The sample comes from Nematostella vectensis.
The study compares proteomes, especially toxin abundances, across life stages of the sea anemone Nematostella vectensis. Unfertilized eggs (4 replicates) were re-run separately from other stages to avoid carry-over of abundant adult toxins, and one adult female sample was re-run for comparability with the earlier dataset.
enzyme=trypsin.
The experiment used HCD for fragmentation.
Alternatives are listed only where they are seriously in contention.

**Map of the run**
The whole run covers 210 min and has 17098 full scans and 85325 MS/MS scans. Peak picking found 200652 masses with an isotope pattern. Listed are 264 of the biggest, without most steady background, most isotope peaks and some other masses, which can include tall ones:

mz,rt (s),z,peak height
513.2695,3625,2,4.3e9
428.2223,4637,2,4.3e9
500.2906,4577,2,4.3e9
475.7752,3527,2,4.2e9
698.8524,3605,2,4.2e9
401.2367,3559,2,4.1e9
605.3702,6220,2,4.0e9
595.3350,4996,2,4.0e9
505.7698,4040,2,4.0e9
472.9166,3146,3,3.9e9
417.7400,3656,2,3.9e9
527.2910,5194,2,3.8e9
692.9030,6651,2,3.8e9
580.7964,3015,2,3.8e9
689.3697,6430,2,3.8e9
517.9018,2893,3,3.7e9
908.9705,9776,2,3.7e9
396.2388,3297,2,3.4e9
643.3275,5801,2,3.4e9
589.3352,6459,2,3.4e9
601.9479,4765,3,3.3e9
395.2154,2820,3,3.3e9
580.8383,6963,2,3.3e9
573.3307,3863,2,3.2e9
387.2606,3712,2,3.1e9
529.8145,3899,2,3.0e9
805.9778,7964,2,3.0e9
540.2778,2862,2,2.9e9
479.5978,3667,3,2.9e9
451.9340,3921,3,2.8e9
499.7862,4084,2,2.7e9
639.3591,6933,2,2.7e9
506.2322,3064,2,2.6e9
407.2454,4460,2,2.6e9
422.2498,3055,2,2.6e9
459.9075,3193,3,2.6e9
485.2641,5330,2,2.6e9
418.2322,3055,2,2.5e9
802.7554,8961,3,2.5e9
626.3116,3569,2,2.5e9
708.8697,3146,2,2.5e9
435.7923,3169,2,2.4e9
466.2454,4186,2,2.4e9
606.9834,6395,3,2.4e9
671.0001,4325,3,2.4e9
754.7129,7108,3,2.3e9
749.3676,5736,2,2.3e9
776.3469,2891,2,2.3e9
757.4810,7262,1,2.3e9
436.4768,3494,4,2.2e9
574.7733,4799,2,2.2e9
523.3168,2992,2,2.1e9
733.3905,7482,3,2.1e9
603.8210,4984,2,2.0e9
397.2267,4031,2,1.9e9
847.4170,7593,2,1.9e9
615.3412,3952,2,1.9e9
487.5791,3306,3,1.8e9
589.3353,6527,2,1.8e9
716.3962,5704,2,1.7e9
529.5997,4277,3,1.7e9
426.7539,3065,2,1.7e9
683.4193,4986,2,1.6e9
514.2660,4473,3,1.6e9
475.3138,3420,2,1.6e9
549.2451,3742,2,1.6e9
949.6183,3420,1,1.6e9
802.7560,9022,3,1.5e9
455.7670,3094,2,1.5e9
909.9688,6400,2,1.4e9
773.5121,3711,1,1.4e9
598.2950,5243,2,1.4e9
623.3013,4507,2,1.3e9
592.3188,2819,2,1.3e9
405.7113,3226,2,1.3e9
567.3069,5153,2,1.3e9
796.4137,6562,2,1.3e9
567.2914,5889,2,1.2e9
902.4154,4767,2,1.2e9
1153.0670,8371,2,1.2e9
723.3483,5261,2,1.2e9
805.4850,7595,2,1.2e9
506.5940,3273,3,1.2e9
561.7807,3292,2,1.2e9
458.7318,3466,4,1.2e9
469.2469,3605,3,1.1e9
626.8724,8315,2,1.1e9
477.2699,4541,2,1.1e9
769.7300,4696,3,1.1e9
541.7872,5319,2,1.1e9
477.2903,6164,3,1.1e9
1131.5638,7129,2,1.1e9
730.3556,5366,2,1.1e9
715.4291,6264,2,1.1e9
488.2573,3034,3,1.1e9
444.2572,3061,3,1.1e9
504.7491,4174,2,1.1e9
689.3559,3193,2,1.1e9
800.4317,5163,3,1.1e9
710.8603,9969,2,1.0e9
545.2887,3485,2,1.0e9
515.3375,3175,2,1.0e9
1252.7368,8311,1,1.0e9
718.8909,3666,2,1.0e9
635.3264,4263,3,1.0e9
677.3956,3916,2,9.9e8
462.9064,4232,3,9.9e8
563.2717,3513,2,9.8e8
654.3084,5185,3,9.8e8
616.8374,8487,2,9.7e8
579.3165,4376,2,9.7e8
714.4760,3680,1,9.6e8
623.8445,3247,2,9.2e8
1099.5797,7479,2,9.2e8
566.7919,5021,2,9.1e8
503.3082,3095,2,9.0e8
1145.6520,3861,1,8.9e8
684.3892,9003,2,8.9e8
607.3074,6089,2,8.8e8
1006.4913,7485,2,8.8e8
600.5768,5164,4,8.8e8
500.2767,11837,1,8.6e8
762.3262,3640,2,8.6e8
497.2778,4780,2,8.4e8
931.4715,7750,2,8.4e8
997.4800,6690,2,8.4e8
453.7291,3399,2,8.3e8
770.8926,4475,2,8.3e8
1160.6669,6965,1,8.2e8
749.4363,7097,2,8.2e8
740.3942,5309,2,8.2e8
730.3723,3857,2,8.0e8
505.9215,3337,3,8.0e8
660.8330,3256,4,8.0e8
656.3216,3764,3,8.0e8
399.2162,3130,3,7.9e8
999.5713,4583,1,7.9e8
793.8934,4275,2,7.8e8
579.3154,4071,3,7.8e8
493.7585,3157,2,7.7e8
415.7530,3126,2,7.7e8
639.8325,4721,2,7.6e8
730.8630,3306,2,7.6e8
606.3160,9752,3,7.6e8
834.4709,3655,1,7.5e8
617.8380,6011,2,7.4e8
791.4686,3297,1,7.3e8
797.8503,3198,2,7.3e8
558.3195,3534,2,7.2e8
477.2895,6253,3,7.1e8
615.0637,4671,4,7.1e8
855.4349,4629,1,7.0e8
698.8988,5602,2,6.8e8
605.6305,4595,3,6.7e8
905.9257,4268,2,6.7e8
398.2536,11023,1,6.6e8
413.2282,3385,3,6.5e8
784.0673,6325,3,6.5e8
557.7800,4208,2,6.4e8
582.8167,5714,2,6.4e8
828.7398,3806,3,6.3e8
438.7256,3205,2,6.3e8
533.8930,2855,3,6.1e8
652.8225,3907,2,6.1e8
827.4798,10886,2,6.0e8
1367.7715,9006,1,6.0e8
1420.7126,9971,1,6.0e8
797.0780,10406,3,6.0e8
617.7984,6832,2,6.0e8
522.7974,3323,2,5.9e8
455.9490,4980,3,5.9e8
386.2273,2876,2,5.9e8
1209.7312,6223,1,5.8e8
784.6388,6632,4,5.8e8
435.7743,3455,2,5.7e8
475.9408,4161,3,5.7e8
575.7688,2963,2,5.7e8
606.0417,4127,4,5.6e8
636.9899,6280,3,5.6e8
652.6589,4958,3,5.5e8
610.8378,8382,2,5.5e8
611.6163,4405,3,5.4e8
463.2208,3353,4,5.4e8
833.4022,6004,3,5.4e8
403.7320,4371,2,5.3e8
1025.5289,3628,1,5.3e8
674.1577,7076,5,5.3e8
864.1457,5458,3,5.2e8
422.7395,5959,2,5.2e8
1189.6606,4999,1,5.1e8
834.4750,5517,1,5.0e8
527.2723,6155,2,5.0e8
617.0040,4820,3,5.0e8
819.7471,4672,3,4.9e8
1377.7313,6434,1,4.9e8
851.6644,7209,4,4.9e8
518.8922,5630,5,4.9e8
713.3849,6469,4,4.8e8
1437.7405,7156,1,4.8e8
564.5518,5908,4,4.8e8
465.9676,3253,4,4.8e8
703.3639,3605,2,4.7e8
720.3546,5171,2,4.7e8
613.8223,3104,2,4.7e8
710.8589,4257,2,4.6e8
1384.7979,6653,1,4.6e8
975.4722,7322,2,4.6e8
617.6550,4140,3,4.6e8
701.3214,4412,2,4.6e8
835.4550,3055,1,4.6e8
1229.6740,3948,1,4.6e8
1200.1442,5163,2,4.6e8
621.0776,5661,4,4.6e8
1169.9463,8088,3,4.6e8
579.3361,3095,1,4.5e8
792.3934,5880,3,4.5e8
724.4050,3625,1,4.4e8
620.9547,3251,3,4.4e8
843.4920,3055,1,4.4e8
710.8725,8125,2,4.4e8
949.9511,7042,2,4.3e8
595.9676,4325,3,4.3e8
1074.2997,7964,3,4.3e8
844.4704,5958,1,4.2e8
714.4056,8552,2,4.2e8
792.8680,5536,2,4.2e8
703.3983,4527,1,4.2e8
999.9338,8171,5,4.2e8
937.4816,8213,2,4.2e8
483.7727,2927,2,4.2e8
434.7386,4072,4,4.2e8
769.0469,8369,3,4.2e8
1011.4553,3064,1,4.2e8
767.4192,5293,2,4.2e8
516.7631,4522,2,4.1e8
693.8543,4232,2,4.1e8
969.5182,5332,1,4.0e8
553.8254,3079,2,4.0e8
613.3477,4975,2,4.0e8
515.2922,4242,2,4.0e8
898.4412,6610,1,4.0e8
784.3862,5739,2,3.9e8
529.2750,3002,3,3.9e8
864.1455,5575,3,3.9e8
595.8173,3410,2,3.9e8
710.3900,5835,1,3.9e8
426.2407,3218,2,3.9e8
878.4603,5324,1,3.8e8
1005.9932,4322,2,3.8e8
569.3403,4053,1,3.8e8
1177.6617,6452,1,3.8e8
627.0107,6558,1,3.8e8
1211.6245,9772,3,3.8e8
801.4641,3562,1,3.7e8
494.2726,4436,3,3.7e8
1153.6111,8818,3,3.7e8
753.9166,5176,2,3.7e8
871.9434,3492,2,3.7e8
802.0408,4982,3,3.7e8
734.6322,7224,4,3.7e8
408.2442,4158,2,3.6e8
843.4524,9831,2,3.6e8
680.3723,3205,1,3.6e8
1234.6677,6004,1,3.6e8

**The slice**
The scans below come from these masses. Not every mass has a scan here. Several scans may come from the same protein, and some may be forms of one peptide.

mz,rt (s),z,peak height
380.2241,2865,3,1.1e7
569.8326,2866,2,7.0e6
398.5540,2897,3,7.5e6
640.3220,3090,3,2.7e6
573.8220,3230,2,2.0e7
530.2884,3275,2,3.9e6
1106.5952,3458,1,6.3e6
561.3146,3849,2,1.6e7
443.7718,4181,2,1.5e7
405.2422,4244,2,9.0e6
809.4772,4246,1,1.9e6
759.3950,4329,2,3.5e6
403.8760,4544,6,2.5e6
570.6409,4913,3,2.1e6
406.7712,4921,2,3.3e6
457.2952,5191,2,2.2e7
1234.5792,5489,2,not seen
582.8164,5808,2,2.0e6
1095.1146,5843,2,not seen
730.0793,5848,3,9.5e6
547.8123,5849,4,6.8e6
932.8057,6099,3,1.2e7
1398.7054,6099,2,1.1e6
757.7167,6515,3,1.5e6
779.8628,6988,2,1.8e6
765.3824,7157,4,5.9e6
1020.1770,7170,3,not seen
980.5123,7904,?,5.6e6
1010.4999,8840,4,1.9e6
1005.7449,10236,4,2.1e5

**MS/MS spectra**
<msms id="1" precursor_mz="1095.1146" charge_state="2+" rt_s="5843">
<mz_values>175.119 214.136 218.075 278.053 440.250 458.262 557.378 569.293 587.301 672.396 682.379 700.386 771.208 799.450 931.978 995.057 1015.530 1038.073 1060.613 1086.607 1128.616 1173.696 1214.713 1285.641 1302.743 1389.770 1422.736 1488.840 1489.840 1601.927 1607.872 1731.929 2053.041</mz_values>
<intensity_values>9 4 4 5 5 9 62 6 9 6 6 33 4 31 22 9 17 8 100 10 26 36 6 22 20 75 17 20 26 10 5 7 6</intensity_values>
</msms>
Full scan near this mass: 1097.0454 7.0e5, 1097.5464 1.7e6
Match: LSKEELVSEIPKYDGLIVR via the M+1 peak (secure)
Protein: D-3-phosphoglycerate dehydrogenase (NEMVEDRAFT_v1g170150, A7SFV8)
Explained peaks:
175.119	y1
557.378	y5
672.396	y6
1060.613	y9
1173.696	y10
1302.743	y11
1389.770	y12
1488.840	y13
1601.927	y14
1038.073	y18^2+
458.262	b4
587.301	b5
700.386	b6
799.450	b7
1015.530	b9
1128.616	b10
440.250	b4-18
569.293	b5-18
682.379	b6-18
1489.840	y13 iso1

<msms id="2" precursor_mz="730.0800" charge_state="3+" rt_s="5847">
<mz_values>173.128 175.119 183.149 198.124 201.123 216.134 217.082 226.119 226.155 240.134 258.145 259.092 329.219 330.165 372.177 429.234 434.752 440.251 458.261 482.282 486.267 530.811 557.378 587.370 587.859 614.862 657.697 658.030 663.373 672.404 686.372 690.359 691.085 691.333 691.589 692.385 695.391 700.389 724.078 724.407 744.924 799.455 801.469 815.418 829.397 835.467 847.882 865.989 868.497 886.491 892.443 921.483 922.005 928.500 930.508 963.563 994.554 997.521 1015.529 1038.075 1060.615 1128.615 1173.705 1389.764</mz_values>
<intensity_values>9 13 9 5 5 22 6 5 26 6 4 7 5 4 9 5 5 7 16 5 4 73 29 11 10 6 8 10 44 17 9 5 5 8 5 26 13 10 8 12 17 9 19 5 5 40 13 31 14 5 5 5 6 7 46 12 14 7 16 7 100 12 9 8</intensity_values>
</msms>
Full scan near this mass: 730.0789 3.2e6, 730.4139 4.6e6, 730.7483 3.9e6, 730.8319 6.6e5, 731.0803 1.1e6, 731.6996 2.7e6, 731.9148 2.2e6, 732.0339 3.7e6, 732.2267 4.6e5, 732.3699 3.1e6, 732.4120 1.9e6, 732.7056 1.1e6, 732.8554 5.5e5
Match: LSKEELVSEIPKYDGLIVR (secure)
Protein: D-3-phosphoglycerate dehydrogenase (NEMVEDRAFT_v1g170150, A7SFV8)
Explained peaks:
175.119	y1
557.378	y5
672.404	y6
835.467	y7
963.563	y8
482.282	y8^2+
1060.615	y9
530.811	y9^2+
1173.705	y10
1389.764	y12
695.391	y12^2+
744.924	y13^2+
801.469	y14^2+
865.989	y15^2+
930.508	y16^2+
994.554	y17^2+
663.373	y17^3+
1038.075	y18^2+
692.385	y18^3+
201.123	b2
329.219	b3
458.261	b4
700.389	b6
799.455	b7
886.491	b8
1015.529	b9
1128.615	b10
440.251	b4-18
997.521	b9-18
173.128	a2
724.078	precursor-18^3+
724.407	precursor-17^3+
198.124	internal-SK-18
216.134	internal-SK
217.082	internal-SE
226.155	internal-PK
240.134	internal-KE-18
258.145	internal-KE
259.092	internal-EE
330.165	internal-SEI
372.177	internal-EEL
429.234	internal-ELVS

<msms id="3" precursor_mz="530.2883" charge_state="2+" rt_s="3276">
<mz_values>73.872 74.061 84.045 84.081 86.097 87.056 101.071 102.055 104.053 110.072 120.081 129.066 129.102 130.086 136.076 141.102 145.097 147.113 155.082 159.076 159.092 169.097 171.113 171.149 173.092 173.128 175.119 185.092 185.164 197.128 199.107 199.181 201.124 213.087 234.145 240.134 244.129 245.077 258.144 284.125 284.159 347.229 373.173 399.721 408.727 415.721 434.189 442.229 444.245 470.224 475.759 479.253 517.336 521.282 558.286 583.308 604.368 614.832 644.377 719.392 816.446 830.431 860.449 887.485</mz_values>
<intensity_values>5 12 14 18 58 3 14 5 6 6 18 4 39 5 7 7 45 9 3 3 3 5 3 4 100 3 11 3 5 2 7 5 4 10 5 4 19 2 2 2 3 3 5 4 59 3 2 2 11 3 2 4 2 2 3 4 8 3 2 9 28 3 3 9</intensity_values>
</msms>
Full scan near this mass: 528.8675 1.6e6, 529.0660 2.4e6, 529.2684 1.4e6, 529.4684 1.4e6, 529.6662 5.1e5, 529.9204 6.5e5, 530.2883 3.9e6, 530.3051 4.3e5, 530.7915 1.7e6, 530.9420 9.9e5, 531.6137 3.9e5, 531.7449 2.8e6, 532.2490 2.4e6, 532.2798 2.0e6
Match: TAAPDSGLLSK (secure)
Protein: Isochorismatase-like domain-containing protein (NEMVEDRAFT_v1g165649, A7S2I8)
Explained peaks:
147.113	y1
234.145	y2
347.229	y3
517.336	y5
604.368	y6
719.392	y7
816.446	y8
408.727	y8^2+
887.485	y9
444.245	y9^2+
173.092	b2
244.129	b3
129.102	y1-18
130.086	y1-17
399.721	y8-18^2+
155.082	b2-18
74.061	a1
145.097	a2
521.282	precursor-18^2+
141.102	internal-AP-28
169.097	internal-AP
171.113	internal-GL
173.128	internal-LS-28
185.092	internal-PD-28
201.124	internal-LS
213.087	internal-PD
240.134	internal-AAP
258.144	internal-SGL
284.125	internal-APD
373.173	internal-DSGL
470.224	internal-PDSGL
583.308	internal-PDSGLL
84.081	imm K-17
86.097	imm L/I

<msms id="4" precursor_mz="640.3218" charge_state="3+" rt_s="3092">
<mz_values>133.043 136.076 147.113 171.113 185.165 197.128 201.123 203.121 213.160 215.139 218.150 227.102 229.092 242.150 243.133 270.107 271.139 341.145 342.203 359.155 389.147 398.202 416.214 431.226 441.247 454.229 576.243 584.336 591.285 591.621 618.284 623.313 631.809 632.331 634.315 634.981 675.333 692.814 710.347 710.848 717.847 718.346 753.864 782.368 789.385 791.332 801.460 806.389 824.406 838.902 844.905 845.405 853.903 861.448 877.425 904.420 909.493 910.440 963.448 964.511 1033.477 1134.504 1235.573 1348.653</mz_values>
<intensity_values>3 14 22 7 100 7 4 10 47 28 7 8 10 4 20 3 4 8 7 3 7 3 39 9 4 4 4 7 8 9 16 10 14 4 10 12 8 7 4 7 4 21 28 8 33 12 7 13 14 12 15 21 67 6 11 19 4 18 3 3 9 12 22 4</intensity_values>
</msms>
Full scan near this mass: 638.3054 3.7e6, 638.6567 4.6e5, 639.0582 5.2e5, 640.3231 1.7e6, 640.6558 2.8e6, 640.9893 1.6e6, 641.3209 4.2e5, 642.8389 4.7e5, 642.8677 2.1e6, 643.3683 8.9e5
Match: VLEAASITTNKNTC(cam)PGDK (secure)
Protein: glycine hydroxymethyltransferase (NEMVEDRAFT_v1g184037, A7S060)
Explained peaks:
147.113	y1
416.214	y4
576.243	y5
791.332	y7
1033.477	y9
1134.504	y10
1235.573	y11
618.284	y11^2+
1348.653	y12
718.346	y13^2+
753.864	y14^2+
789.385	y15^2+
853.903	y16^2+
910.440	y17^2+
213.160	b2
342.203	b3
398.202	y4-18
844.905	y16-18^2+
185.165	a2
634.315	precursor-18^3+
197.128	internal-IT-18
201.123	internal-SI
215.139	internal-IT
243.133	internal-LE
270.107	internal-PGD
359.155	internal-EAAS
133.043	imm C(cam)
845.405	y16-18^2+ iso1

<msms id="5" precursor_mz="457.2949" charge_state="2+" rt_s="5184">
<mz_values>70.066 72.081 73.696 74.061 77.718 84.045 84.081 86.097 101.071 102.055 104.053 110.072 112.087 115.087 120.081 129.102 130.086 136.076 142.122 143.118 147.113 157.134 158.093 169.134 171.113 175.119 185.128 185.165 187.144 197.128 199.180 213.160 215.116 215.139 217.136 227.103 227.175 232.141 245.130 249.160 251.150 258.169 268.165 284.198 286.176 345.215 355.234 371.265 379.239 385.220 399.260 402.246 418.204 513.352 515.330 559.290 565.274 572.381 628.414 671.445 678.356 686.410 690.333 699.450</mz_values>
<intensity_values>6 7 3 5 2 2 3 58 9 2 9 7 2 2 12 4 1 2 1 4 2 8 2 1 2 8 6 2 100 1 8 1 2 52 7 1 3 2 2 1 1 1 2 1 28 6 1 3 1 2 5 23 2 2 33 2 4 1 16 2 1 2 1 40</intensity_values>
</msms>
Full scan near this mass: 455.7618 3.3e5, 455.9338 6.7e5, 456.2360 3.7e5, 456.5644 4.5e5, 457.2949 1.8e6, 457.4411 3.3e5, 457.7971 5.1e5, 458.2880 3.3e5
Match: TLAIIGLGR (secure)
Protein: D-3-phosphoglycerate dehydrogenase (NEMVEDRAFT_v1g170150, A7SFV8)
Explained peaks:
175.119	y1
232.141	y2
402.246	y4
515.330	y5
258.169	y5^2+
628.414	y6
699.450	y7
215.139	b2
286.176	b3
399.260	b4
158.093	y1-17
215.116	y2-17
385.220	y4-17
197.128	b2-18
268.165	b3-18
74.061	a1
187.144	a2
371.265	a4
143.118	internal-IG-28
157.134	internal-LA-28
171.113	internal-IG
185.128	internal-LA
199.180	internal-II-28
227.175	internal-II
284.198	internal-IIG
355.234	internal-AIIG
86.097	imm L/I
112.087	imm R-17

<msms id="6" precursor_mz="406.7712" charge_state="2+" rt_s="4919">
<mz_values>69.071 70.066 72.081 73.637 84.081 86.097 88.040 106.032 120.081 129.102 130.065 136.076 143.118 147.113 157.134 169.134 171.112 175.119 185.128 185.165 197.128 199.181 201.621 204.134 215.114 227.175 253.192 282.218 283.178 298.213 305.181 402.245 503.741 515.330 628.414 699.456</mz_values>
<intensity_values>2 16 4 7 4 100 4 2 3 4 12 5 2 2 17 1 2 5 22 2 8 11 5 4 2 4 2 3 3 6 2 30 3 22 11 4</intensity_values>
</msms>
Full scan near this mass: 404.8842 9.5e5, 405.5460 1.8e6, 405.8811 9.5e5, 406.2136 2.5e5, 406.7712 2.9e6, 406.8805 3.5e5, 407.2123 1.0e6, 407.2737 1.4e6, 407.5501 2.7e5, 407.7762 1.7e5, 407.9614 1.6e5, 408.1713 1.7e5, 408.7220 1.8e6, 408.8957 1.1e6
Relative to scan 5, this peptide measures about 101.05 Da lighter. Recurring here: scan 5's y1, y4, y5, y6 and y7. Shifted by that mass: scan 5's b3 to 185.128 (b2 here), b4 to 298.213 (b3 here).
Match: LAIIGLGR (secure)
Protein: D-3-phosphoglycerate dehydrogenase (NEMVEDRAFT_v1g170150, A7SFV8)
Explained peaks:
175.119	y1
402.245	y4
515.330	y5
628.414	y6
699.456	y7
185.128	b2
298.213	b3
215.114	y2-17
157.134	a2
143.118	internal-IG-28
171.112	internal-IG
199.181	internal-II-28
227.175	internal-II
86.097	imm L/I

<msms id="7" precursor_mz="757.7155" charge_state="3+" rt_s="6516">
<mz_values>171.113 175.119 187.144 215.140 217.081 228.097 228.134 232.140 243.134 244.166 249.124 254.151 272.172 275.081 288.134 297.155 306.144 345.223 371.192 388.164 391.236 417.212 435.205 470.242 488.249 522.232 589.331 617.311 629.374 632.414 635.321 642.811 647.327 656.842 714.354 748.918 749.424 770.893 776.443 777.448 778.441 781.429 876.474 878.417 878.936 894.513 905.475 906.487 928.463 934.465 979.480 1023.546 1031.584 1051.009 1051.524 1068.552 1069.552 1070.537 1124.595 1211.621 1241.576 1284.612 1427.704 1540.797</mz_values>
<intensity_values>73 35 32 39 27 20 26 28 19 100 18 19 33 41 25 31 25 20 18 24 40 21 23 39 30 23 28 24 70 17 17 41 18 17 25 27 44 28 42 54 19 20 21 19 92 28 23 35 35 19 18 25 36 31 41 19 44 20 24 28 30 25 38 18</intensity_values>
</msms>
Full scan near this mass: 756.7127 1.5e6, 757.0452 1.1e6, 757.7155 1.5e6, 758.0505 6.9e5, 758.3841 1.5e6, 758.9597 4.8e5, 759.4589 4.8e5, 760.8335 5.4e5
Match: GLGSTVSEIDTSTFEDKIFPK (secure)
Protein: Isochorismatase-like domain-containing protein (NEMVEDRAFT_v1g165649, A7S2I8)
Explained peaks:
244.166	y2
391.236	y3
632.414	y5
876.474	y7
1023.546	y8
1124.595	y9
1211.621	y10
656.842	y11^2+
1427.704	y12
714.354	y12^2+
1540.797	y13
770.893	y13^2+
878.936	y15^2+
928.463	y16^2+
1051.009	y19^2+
171.113	b2
228.134	b3
297.155	b4-18
Likely interfering peptide: IEDEKQIEDVYEFGQVLGR (3+, m/z 756.38): y1 175.119, y2 232.140, b2 243.134, y3 345.223, y6 629.374, y7 776.443, y9 1068.552

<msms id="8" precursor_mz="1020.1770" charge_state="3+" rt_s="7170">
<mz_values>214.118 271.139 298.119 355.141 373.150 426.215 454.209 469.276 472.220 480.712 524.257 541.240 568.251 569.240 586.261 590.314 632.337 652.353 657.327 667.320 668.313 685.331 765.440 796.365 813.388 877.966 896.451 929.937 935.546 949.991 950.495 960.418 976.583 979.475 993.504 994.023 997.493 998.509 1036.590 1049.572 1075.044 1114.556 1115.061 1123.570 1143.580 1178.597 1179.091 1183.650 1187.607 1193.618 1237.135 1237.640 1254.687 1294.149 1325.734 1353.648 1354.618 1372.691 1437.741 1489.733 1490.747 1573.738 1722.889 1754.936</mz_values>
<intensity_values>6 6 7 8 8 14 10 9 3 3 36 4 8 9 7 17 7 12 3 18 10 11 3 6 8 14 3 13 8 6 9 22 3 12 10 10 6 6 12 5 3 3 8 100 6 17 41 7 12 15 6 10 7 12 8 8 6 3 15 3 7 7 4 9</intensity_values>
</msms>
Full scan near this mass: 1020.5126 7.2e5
Match: EWGVNVQPYSGSPANFAAFTGLLKPHDR (secure)
Protein: glycine hydroxymethyltransferase (NEMVEDRAFT_v1g184037, A7S060)
Explained peaks:
524.257	y4
652.353	y5
765.440	y6
935.546	y8
1036.590	y9
1183.650	y10
1254.687	y11
1325.734	y12
1754.936	y16
877.966	y16^2+
949.991	y18^2+
993.504	y19^2+
1075.044	y20^2+
1123.570	y21^2+
1187.607	y22^2+
1237.135	y23^2+
1294.149	y24^2+
373.150	b3
472.220	b4
586.261	b5
685.331	b6
813.388	b7
1114.556	y21-18^2+
1115.061	y21-17^2+
1178.597	y22-18^2+
1179.091	y22-17^2+
298.119	b2-18
355.141	b3-18
454.209	b4-18
568.251	b5-18
569.240	b5-17
667.320	b6-18
796.365	b7-17
214.118	internal-VN
271.139	internal-GVN
950.495	y18^2+ iso1
1237.640	y23^2+ iso1

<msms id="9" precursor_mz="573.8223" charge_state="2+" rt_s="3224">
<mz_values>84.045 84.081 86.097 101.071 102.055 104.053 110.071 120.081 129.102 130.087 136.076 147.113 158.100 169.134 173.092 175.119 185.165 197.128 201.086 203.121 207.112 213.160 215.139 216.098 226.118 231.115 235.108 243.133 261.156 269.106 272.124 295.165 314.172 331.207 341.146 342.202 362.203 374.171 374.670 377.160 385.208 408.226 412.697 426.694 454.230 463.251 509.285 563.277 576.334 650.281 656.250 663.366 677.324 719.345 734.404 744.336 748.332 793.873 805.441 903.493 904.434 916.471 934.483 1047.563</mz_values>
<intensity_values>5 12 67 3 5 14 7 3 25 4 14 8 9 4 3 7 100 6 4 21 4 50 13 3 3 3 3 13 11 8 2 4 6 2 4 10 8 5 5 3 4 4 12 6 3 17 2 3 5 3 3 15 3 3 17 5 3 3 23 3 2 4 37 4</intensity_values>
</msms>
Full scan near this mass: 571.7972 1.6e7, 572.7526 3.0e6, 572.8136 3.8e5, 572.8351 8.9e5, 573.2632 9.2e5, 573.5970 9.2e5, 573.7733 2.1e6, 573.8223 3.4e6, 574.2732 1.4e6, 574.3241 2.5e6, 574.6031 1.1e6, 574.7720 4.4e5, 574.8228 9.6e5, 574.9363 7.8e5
Compared with scan 4, this peptide measures about 772.31 Da lighter. Recurring here: that scan's b2, b3 and y1. Moved by the same mass: scan 4's y9 to 261.156 (y2 here), y11 to 463.251 (y4 here), y12 to 576.334 (y5 here).
Match: VLEAASITTNK (secure)
Protein: glycine hydroxymethyltransferase (NEMVEDRAFT_v1g184037, A7S060)
Explained peaks:
147.113	y1
261.156	y2
362.203	y3
463.251	y4
576.334	y5
663.366	y6
734.404	y7
805.441	y8
934.483	y9
1047.563	y10
213.160	b2
342.202	b3
129.102	y1-18
130.087	y1-17
916.471	y9-18
185.165	a2
173.092	internal-EA-28
197.128	internal-IT-18
201.086	internal-EA
215.139	internal-IT
216.098	internal-TN
243.133	internal-LE
272.124	internal-EAA
314.172	internal-LEA
385.208	internal-LEAA
84.045	imm E-18
84.081	imm K-17
86.097	imm L/I
102.055	imm E

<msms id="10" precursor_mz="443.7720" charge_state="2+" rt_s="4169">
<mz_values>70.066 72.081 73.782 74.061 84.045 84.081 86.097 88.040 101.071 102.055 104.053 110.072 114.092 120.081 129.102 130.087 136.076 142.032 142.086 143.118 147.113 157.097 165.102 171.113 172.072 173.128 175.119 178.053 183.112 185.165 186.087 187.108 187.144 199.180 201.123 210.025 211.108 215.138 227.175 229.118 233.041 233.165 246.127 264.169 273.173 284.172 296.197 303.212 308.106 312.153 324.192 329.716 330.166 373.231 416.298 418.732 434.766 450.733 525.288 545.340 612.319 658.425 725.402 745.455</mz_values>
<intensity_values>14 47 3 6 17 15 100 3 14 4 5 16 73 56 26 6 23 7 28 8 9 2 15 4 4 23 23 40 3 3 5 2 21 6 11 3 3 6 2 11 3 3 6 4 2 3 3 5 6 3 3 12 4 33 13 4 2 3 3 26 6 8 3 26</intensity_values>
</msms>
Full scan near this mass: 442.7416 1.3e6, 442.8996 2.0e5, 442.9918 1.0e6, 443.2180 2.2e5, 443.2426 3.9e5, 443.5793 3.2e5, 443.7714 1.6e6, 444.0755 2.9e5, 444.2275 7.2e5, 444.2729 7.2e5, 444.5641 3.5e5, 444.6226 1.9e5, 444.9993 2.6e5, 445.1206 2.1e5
Match: (ac)-VSLELKR (secure)
Protein: D-3-phosphoglycerate dehydrogenase (NEMVEDRAFT_v1g170150, A7SFV8)
Explained peaks:
175.119	y1
303.212	y2
416.298	y3
545.340	y4
273.173	y4^2+
658.425	y5
329.716	y5^2+
745.455	y6
373.231	y6^2+
142.086	b1
229.118	b2
264.169	y4-18^2+
211.108	b2-18
324.192	b3-18
114.092	a1
201.123	a2
434.766	precursor-18^2+
312.153	internal-SLE-18
330.166	internal-SLE
72.081	imm V
84.045	imm E-18
84.081	imm K-17
86.097	imm L/I
102.055	imm E

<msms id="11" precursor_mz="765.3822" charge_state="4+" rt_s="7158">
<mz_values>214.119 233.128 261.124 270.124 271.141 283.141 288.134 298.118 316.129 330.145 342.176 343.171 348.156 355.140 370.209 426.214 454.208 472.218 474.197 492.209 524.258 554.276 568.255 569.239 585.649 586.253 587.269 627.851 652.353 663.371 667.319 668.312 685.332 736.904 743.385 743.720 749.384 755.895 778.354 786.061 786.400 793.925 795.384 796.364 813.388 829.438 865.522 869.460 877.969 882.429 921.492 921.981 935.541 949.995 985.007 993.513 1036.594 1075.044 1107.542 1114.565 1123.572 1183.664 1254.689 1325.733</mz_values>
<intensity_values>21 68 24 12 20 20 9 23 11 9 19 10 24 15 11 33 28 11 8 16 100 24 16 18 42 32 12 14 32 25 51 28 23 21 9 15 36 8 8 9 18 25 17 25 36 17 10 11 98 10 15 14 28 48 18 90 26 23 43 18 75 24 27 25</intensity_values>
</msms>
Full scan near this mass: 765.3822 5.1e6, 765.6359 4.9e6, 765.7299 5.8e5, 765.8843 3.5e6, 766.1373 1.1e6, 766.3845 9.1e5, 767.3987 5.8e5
Same neutral mass as scan 8, at another charge and at about the same time. Shared peaks include scan 8's y10, y11, y12, y16^2+, y18^2+, y19^2+, y20^2+ and y21^2+.
Match: EWGVNVQPYSGSPANFAAFTGLLKPHDR (secure)
Protein: glycine hydroxymethyltransferase (NEMVEDRAFT_v1g184037, A7S060)
Explained peaks:
524.258	y4
652.353	y5
935.541	y8
1036.594	y9
1183.664	y10
1254.689	y11
627.851	y11^2+
1325.733	y12
663.371	y12^2+
736.904	y13^2+
793.925	y14^2+
829.438	y15^2+
877.969	y16^2+
585.649	y16^3+
921.492	y17^2+
949.995	y18^2+
993.513	y19^2+
1075.044	y20^2+
1123.572	y21^2+
749.384	y21^3+
316.129	b2
472.218	b4
685.332	b6
813.388	b7
869.460	y16-17^2+
985.007	y19-17^2+
1114.565	y21-18^2+
298.118	b2-18
355.140	b3-18
454.208	b4-18
568.255	b5-18
569.239	b5-17
667.319	b6-18
795.384	b7-18
796.364	b7-17
288.134	a2
214.119	internal-VN
233.128	internal-PY-28
261.124	internal-PY
271.141	internal-GVN
283.141	internal-PAN
330.145	internal-PYS-18
342.176	internal-NVQ
348.156	internal-PYS
370.209	internal-GVNV
492.209	internal-PYSGS

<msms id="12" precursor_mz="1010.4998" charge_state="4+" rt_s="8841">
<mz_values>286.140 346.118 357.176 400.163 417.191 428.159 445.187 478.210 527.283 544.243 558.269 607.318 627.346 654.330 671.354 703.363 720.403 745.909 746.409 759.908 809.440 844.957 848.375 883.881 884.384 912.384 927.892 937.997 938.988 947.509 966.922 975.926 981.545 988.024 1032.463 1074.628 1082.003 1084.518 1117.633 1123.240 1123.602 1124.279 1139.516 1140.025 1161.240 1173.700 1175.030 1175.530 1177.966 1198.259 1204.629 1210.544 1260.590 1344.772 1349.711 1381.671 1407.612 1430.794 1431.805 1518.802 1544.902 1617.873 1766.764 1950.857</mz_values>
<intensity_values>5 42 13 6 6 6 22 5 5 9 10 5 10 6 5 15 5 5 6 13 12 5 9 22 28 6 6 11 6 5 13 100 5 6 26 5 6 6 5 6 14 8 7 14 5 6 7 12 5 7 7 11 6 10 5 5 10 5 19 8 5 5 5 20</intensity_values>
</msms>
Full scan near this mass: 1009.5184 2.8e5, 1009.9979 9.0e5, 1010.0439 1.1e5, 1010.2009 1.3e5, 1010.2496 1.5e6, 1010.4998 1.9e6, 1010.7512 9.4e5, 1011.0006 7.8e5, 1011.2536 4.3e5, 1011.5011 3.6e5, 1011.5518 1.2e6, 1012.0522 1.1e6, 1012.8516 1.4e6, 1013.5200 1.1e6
Match: C(cam)NAVLLGDIAHIAGLVAADVIPSPFDYC(cam)HVC(cam)TTTTHK via the M+2 peak (probable)
Protein: glycine hydroxymethyltransferase (NEMVEDRAFT_v1g184037, A7S060)
Explained peaks:
1084.518	y9
1407.612	y11
1766.764	y14
883.881	y14^2+
1950.857	y16
975.926	y16^2+
1032.463	y17^2+
1082.003	y18^2+
1139.516	y19^2+
1175.030	y20^2+
1210.544	y21^2+
1198.259	y33^3+
346.118	b3
445.187	b4
558.269	b5
671.354	b6
703.363	b14^2+
1518.802	b15
759.908	b15^2+
1617.873	b16
809.440	b16^2+
844.957	b17^2+
937.997	b19^2+
966.922	y16-18^2+
428.159	b4-17
654.330	b6-17
417.191	a4
286.140	internal-LGD
357.176	internal-GDIA
544.243	internal-PSPFD
884.384	y14^2+ iso1
1140.025	y19^2+ iso1
1175.530	y20^2+ iso1

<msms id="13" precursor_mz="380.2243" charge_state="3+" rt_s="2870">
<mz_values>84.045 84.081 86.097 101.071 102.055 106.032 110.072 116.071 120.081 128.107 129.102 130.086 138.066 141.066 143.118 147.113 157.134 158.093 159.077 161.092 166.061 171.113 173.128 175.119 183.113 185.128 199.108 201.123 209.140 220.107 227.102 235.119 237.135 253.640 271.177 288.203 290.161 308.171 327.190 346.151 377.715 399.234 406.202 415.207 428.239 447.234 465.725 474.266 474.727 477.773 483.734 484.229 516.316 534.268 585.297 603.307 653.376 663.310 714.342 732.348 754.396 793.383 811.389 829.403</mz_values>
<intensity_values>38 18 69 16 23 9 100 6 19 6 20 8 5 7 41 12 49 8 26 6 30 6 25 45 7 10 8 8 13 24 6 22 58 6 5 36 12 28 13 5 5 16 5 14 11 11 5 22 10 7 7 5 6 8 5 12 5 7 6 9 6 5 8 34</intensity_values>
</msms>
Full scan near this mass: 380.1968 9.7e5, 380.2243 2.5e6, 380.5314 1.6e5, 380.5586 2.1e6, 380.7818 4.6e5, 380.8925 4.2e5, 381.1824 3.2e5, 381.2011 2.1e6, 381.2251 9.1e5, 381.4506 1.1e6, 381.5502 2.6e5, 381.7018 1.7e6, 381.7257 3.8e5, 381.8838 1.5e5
Match: AIVTTHGALQK (secure)
Protein: D-3-phosphoglycerate dehydrogenase (NEMVEDRAFT_v1g170150, A7SFV8)
Explained peaks:
147.113	y1
516.316	y5
653.376	y6
327.190	y6^2+
377.715	y7^2+
428.239	y8^2+
477.773	y9^2+
185.128	b2
129.102	y1-18
130.086	y1-17
157.134	a2
84.045	imm Q-17
84.081	imm K-17
86.097	imm L/I
101.071	imm Q
110.072	imm H

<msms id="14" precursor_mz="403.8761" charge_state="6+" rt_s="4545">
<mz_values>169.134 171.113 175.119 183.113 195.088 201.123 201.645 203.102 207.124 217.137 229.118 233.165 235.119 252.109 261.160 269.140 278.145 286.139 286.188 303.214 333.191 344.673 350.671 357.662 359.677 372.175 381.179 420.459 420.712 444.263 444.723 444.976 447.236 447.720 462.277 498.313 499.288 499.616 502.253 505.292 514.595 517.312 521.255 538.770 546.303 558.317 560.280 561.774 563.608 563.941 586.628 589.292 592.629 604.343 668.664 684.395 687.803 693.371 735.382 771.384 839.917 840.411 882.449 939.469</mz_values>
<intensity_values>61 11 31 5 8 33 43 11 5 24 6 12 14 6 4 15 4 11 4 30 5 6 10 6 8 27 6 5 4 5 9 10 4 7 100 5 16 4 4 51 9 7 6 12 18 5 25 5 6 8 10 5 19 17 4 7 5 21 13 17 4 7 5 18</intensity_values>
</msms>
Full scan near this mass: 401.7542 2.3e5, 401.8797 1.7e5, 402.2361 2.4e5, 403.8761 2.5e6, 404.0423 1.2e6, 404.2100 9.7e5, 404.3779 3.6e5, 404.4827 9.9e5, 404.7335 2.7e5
Match: LMGLDLPHGGHLTHGFMSDVKR (secure)
Protein: glycine hydroxymethyltransferase (NEMVEDRAFT_v1g184037, A7S060)
Explained peaks:
175.119	y1
303.214	y2
201.645	y3^2+
517.312	y4
604.343	y5
735.382	y6
882.449	y7
939.469	y8
538.770	y9^2+
589.292	y10^2+
771.384	y14^2+
514.595	y14^3+
839.917	y15^2+
560.280	y15^3+
592.629	y16^3+
668.664	y18^3+
286.188	y2-17
359.677	y6-17^2+
217.137	a2
252.109	internal-HGG
286.139	internal-GLD

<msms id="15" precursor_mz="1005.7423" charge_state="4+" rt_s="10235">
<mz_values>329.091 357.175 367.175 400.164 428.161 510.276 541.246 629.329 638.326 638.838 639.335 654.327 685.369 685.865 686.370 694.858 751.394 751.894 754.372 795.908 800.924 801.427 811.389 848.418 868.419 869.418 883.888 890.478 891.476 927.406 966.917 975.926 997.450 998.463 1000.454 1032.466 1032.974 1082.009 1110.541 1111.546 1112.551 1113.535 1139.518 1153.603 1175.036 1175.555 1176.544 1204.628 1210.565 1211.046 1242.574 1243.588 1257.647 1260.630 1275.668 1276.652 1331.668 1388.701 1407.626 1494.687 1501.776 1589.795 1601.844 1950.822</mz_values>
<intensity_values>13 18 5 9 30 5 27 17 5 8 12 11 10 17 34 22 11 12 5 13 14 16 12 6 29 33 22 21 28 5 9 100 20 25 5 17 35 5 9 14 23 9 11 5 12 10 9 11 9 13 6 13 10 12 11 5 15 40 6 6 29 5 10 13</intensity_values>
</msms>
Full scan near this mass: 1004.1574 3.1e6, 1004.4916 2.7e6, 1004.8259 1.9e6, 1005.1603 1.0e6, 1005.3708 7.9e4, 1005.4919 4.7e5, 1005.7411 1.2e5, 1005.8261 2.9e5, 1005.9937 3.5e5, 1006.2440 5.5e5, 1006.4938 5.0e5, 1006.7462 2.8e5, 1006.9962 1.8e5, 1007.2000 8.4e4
Match: not identified

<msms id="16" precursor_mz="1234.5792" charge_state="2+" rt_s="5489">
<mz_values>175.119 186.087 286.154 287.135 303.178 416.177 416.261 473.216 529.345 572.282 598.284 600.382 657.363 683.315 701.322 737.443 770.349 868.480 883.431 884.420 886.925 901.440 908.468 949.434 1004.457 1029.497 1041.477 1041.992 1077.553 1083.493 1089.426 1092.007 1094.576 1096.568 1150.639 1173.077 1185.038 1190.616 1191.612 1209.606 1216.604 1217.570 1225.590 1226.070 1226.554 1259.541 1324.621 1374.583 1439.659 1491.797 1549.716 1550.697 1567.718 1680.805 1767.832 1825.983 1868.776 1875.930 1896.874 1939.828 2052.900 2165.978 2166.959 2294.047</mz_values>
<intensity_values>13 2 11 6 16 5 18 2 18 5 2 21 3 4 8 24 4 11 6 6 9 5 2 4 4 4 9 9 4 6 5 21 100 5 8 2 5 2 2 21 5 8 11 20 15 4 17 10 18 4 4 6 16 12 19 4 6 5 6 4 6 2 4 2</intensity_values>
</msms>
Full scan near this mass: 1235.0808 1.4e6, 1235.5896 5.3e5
Match: VWTGQESLQDDDPEMHALIQR (secure)
Protein: glycine hydroxymethyltransferase (NEMVEDRAFT_v1g184037, A7S060)
Explained peaks:
175.119	y1
303.178	y2
416.261	y3
529.345	y4
600.382	y5
737.443	y6
868.480	y7
1094.576	y9
1209.606	y10
1324.621	y11
1439.659	y12
1567.718	y13
1680.805	y14
1767.832	y15
884.420	y15^2+
1896.874	y16
1041.477	y18^2+
1092.007	y19^2+
1185.038	y20^2+
286.154	b2
572.282	b5
701.322	b6
901.440	b8
1029.497	b9
1259.541	b11
1374.583	b12
1868.776	b16
1939.828	b17
2052.900	b18
2165.978	b19
1083.493	b19^2+
2294.047	b20
1077.553	y9-17
1549.716	y13-18
1550.697	y13-17
1004.457	y17-17^2+
683.315	b6-18
770.349	b7-18
883.431	b8-18
1225.590	precursor-18^2+
1226.070	precursor-17^2+
186.087	internal-GQ
287.135	internal-TGQ
416.177	internal-TGQE
473.216	internal-WTGQ

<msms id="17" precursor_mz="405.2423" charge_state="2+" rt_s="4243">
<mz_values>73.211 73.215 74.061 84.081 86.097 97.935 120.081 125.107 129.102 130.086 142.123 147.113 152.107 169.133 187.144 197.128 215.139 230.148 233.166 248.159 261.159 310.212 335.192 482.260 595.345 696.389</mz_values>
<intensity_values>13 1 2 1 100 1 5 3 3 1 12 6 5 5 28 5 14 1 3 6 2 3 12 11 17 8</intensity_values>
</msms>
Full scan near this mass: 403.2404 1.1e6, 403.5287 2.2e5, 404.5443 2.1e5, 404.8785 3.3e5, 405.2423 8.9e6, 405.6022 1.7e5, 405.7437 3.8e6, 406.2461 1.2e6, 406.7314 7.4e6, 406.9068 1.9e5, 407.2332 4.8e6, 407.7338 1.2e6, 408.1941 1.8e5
Match: LTLFSTK (secure)
Protein: D-3-phosphoglycerate dehydrogenase (NEMVEDRAFT_v1g170150, A7SFV8)
Explained peaks:
147.113	y1
248.159	y2
335.192	y3
482.260	y4
595.345	y5
696.389	y6
215.139	b2
129.102	y1-18
130.086	y1-17
230.148	y2-18
197.128	b2-18
310.212	b3-18
187.144	a2
233.166	internal-LF-28
261.159	internal-LF
74.061	imm T
84.081	imm K-17
86.097	imm L/I
120.081	imm F

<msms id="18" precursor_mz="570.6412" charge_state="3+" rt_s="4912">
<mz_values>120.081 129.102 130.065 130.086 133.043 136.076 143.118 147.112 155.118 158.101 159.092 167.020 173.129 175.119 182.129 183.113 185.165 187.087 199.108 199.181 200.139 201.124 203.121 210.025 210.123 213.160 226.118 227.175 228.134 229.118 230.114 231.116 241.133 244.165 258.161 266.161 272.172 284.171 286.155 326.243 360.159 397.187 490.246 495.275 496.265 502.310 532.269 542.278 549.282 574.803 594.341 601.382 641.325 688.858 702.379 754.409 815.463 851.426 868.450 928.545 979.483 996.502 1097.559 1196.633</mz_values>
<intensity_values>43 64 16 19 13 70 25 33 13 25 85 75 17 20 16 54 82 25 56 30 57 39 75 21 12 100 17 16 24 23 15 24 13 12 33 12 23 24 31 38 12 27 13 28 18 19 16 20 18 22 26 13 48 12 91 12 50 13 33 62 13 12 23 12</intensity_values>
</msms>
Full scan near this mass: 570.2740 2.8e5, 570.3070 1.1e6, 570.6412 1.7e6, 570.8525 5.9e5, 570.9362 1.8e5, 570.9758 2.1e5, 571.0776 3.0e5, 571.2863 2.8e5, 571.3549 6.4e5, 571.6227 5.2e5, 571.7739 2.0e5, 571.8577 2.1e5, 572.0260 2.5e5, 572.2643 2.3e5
Match: QVWVVTQNIDELHK via the M+1 peak (secure)
Protein: NAD-dependent protein deacylase (NEMVEDRAFT_v1g86891, A7RMK8)
Explained peaks:
147.112	y1
284.171	y2
641.325	y5
754.409	y6
868.450	y7
996.502	y8
1097.559	y9
549.282	y9^2+
1196.633	y10
228.134	b2
129.102	y1-18
130.086	y1-17
266.161	y2-18
851.426	y7-17
979.483	y8-17
490.246	y8-17^2+
210.123	b2-18
397.187	b3-17
495.275	b4-18
594.341	b5-18
200.139	a2
159.092	imm W

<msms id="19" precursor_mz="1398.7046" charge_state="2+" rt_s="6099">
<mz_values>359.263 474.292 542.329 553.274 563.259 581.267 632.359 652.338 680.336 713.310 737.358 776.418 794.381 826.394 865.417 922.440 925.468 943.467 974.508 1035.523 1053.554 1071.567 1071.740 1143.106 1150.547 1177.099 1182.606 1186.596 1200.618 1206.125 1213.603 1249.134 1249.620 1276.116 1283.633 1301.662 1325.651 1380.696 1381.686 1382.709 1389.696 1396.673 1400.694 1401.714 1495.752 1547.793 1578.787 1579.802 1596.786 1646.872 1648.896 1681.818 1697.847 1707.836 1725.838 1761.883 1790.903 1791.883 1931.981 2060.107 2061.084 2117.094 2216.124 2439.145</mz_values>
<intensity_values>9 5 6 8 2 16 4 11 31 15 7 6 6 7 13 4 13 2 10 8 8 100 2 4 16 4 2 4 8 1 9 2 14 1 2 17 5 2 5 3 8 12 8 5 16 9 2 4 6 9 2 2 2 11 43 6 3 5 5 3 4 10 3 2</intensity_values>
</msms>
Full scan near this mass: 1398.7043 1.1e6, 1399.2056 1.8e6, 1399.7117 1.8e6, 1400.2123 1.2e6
Match: GLESGHVGGAGLDVFVTEPPTGSSADLVK (secure)
Protein: D-3-phosphoglycerate dehydrogenase (NEMVEDRAFT_v1g170150, A7SFV8)
Explained peaks:
359.263	y3
474.292	y4
632.359	y6
776.418	y8
974.508	y10
1071.567	y11
1200.618	y12
1301.662	y13
1547.793	y15
1646.872	y16
1761.883	y17
1931.981	y19
2117.094	y22
2216.124	y23
1177.099	y24^2+
1249.134	y26^2+
581.267	b6
680.336	b7
737.358	b8
794.381	b9
865.417	b10
922.440	b11
1035.523	b12
1150.547	b13
1249.620	b14
1396.673	b15
1495.752	b16
1596.786	b17
1725.838	b18
1276.116	b27^2+
1325.651	b28^2+
1053.554	y11-18
1182.606	y12-18
1283.633	y13-18
1382.709	y14-18
563.259	b6-18
1578.787	b17-18
1707.836	b18-18
553.274	a6
652.338	a7
1697.847	a18
1389.696	precursor-18^2+

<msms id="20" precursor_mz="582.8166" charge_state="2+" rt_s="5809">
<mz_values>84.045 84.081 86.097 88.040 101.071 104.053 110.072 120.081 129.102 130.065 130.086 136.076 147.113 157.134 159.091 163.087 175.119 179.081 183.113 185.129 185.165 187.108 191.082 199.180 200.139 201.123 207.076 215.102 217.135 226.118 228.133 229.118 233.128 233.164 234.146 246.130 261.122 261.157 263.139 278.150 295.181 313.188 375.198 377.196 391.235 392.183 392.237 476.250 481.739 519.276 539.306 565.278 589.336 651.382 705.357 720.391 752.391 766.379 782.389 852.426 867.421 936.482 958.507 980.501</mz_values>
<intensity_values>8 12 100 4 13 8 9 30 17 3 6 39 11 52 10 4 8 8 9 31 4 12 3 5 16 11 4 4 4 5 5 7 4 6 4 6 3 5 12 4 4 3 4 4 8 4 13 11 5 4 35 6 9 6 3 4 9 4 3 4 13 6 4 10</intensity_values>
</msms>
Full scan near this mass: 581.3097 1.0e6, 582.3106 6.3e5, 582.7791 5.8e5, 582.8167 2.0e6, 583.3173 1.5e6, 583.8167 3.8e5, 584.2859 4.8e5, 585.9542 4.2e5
Match: no peptide assigned

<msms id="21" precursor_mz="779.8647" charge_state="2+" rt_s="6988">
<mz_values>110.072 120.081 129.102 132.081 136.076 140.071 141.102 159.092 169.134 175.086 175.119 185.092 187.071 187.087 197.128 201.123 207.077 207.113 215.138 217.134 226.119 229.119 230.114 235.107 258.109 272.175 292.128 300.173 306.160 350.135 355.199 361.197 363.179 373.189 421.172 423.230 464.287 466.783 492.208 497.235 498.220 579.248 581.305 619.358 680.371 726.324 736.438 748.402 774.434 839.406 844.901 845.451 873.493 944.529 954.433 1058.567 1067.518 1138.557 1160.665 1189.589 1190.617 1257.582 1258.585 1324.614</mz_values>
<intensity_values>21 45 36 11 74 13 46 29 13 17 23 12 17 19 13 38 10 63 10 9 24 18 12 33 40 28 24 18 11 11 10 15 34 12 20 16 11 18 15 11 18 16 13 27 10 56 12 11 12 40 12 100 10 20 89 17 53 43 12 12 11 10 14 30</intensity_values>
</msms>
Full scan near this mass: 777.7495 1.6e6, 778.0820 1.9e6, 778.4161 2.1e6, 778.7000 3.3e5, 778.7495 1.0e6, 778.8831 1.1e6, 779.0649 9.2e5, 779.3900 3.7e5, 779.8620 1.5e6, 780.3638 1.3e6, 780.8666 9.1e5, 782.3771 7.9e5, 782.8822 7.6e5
Match: AYGEAIDIFTDMGR (secure)
Protein: Alpha-soluble NSF attachment protein (NEMVEDRAFT_v1g174745, A7SV93)
Explained peaks:
175.119	y1
363.179	y3
579.248	y5
726.324	y6
839.406	y7
954.433	y8
1067.518	y9
1138.557	y10
1324.614	y12
235.107	b2
292.128	b3
421.172	b4
492.208	b5
207.113	a2
187.071	internal-GE
201.123	internal-ID-28
229.119	internal-ID
258.109	internal-GEA
350.135	internal-YGE
120.081	imm F
136.076	imm Y

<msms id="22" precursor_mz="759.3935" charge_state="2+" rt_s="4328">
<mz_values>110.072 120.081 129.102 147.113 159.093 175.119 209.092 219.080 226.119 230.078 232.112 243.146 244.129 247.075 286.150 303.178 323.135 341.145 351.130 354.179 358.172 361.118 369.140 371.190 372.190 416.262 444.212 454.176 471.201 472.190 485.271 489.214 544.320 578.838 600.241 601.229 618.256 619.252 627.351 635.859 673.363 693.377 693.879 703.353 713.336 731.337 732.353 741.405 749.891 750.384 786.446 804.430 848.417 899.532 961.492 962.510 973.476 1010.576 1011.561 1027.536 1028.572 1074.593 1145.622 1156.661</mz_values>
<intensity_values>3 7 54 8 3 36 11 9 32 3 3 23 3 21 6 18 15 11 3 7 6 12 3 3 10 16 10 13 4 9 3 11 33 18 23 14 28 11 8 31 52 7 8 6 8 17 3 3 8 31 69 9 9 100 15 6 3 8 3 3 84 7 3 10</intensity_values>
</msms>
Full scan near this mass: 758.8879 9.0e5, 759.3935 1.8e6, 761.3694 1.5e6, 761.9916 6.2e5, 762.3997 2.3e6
Match: SGVEAIIDDDVTKR (probable)
Protein: Phospholipid/glycerol acyltransferase domain-containing protein (NEMVEDRAFT_v1g117735, A7SGS1)
Explained peaks:
175.119	y1
848.417	y7
961.492	y8
1074.593	y9
1145.622	y10
244.129	b3
444.212	b5
226.119	b3-18
750.384	precursor-18^2+

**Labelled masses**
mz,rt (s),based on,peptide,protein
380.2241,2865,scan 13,AIVTTHGALQK,D-3-phosphoglycerate dehydrogenase (A7SFV8)
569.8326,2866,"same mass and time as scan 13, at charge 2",AIVTTHGALQK,D-3-phosphoglycerate dehydrogenase (A7SFV8)
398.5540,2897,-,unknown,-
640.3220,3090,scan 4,VLEAASITTNKNTC(cam)PGDK,glycine hydroxymethyltransferase (A7S060)
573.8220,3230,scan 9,VLEAASITTNK,glycine hydroxymethyltransferase (A7S060)
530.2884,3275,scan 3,TAAPDSGLLSK,Isochorismatase-like domain-containing protein (A7S2I8)
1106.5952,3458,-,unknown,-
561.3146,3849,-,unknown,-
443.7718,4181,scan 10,(ac)-VSLELKR,D-3-phosphoglycerate dehydrogenase (A7SFV8)
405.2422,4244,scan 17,LTLFSTK,D-3-phosphoglycerate dehydrogenase (A7SFV8)
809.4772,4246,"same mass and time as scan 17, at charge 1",LTLFSTK,D-3-phosphoglycerate dehydrogenase (A7SFV8)
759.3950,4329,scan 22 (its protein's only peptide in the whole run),SGVEAIIDDDVTKR,Phospholipid/glycerol acyltransferase domain-containing protein (A7SGS1) (rests on one peptide)
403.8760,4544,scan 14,LMGLDLPHGGHLTHGFMSDVKR,glycine hydroxymethyltransferase (A7S060)
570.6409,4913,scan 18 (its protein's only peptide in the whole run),QVWVVTQNIDELHK via the M+1 peak,NAD-dependent protein deacylase (A7RMK8) (rests on one peptide)
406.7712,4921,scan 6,LAIIGLGR,D-3-phosphoglycerate dehydrogenase (A7SFV8)
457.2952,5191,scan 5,TLAIIGLGR,D-3-phosphoglycerate dehydrogenase (A7SFV8)
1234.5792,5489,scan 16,VWTGQESLQDDDPEMHALIQR,glycine hydroxymethyltransferase (A7S060)
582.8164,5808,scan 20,unknown,-
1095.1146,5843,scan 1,LSKEELVSEIPKYDGLIVR via the M+1 peak,D-3-phosphoglycerate dehydrogenase (A7SFV8)
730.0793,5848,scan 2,LSKEELVSEIPKYDGLIVR,D-3-phosphoglycerate dehydrogenase (A7SFV8)
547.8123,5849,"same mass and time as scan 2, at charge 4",LSKEELVSEIPKYDGLIVR,D-3-phosphoglycerate dehydrogenase (A7SFV8)
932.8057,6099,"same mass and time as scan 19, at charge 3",GLESGHVGGAGLDVFVTEPPTGSSADLVK,D-3-phosphoglycerate dehydrogenase (A7SFV8)
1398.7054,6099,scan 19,GLESGHVGGAGLDVFVTEPPTGSSADLVK,D-3-phosphoglycerate dehydrogenase (A7SFV8)
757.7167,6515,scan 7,GLGSTVSEIDTSTFEDKIFPK,Isochorismatase-like domain-containing protein (A7S2I8)
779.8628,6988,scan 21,AYGEAIDIFTDMGR,Alpha-soluble NSF attachment protein (A7SV93)
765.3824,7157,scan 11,EWGVNVQPYSGSPANFAAFTGLLKPHDR,glycine hydroxymethyltransferase (A7S060)
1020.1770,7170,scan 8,EWGVNVQPYSGSPANFAAFTGLLKPHDR,glycine hydroxymethyltransferase (A7S060)
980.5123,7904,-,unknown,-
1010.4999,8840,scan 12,C(cam)NAVLLGDIAHIAGLVAADVIPSPFDYC(cam)HVC(cam)TTTTHK via the M+2 peak,glycine hydroxymethyltransferase (A7S060)
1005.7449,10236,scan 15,unknown,-

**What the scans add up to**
- Scans 1, 2, 5, 6, 10, 13, 17 and 19: 7 peptides of D-3-phosphoglycerate dehydrogenase (NEMVEDRAFT_v1g170150, A7SFV8). These scans cover residues 2-8, 36-54, 147-155, 248-276, 355-365 and 456-462 of its 487 residues.
- Scans 3 and 7: 2 peptides of Isochorismatase-like domain-containing protein (NEMVEDRAFT_v1g165649, A7S2I8). These scans cover residues 62-82 and 187-197 of its 198 residues.
- Scans 4, 8, 9, 11, 12, 14 and 16: 6 peptides of glycine hydroxymethyltransferase (NEMVEDRAFT_v1g184037, A7S060). These scans cover residues 32-52, 123-172, 234-270 and 389-406 of its 417 residues.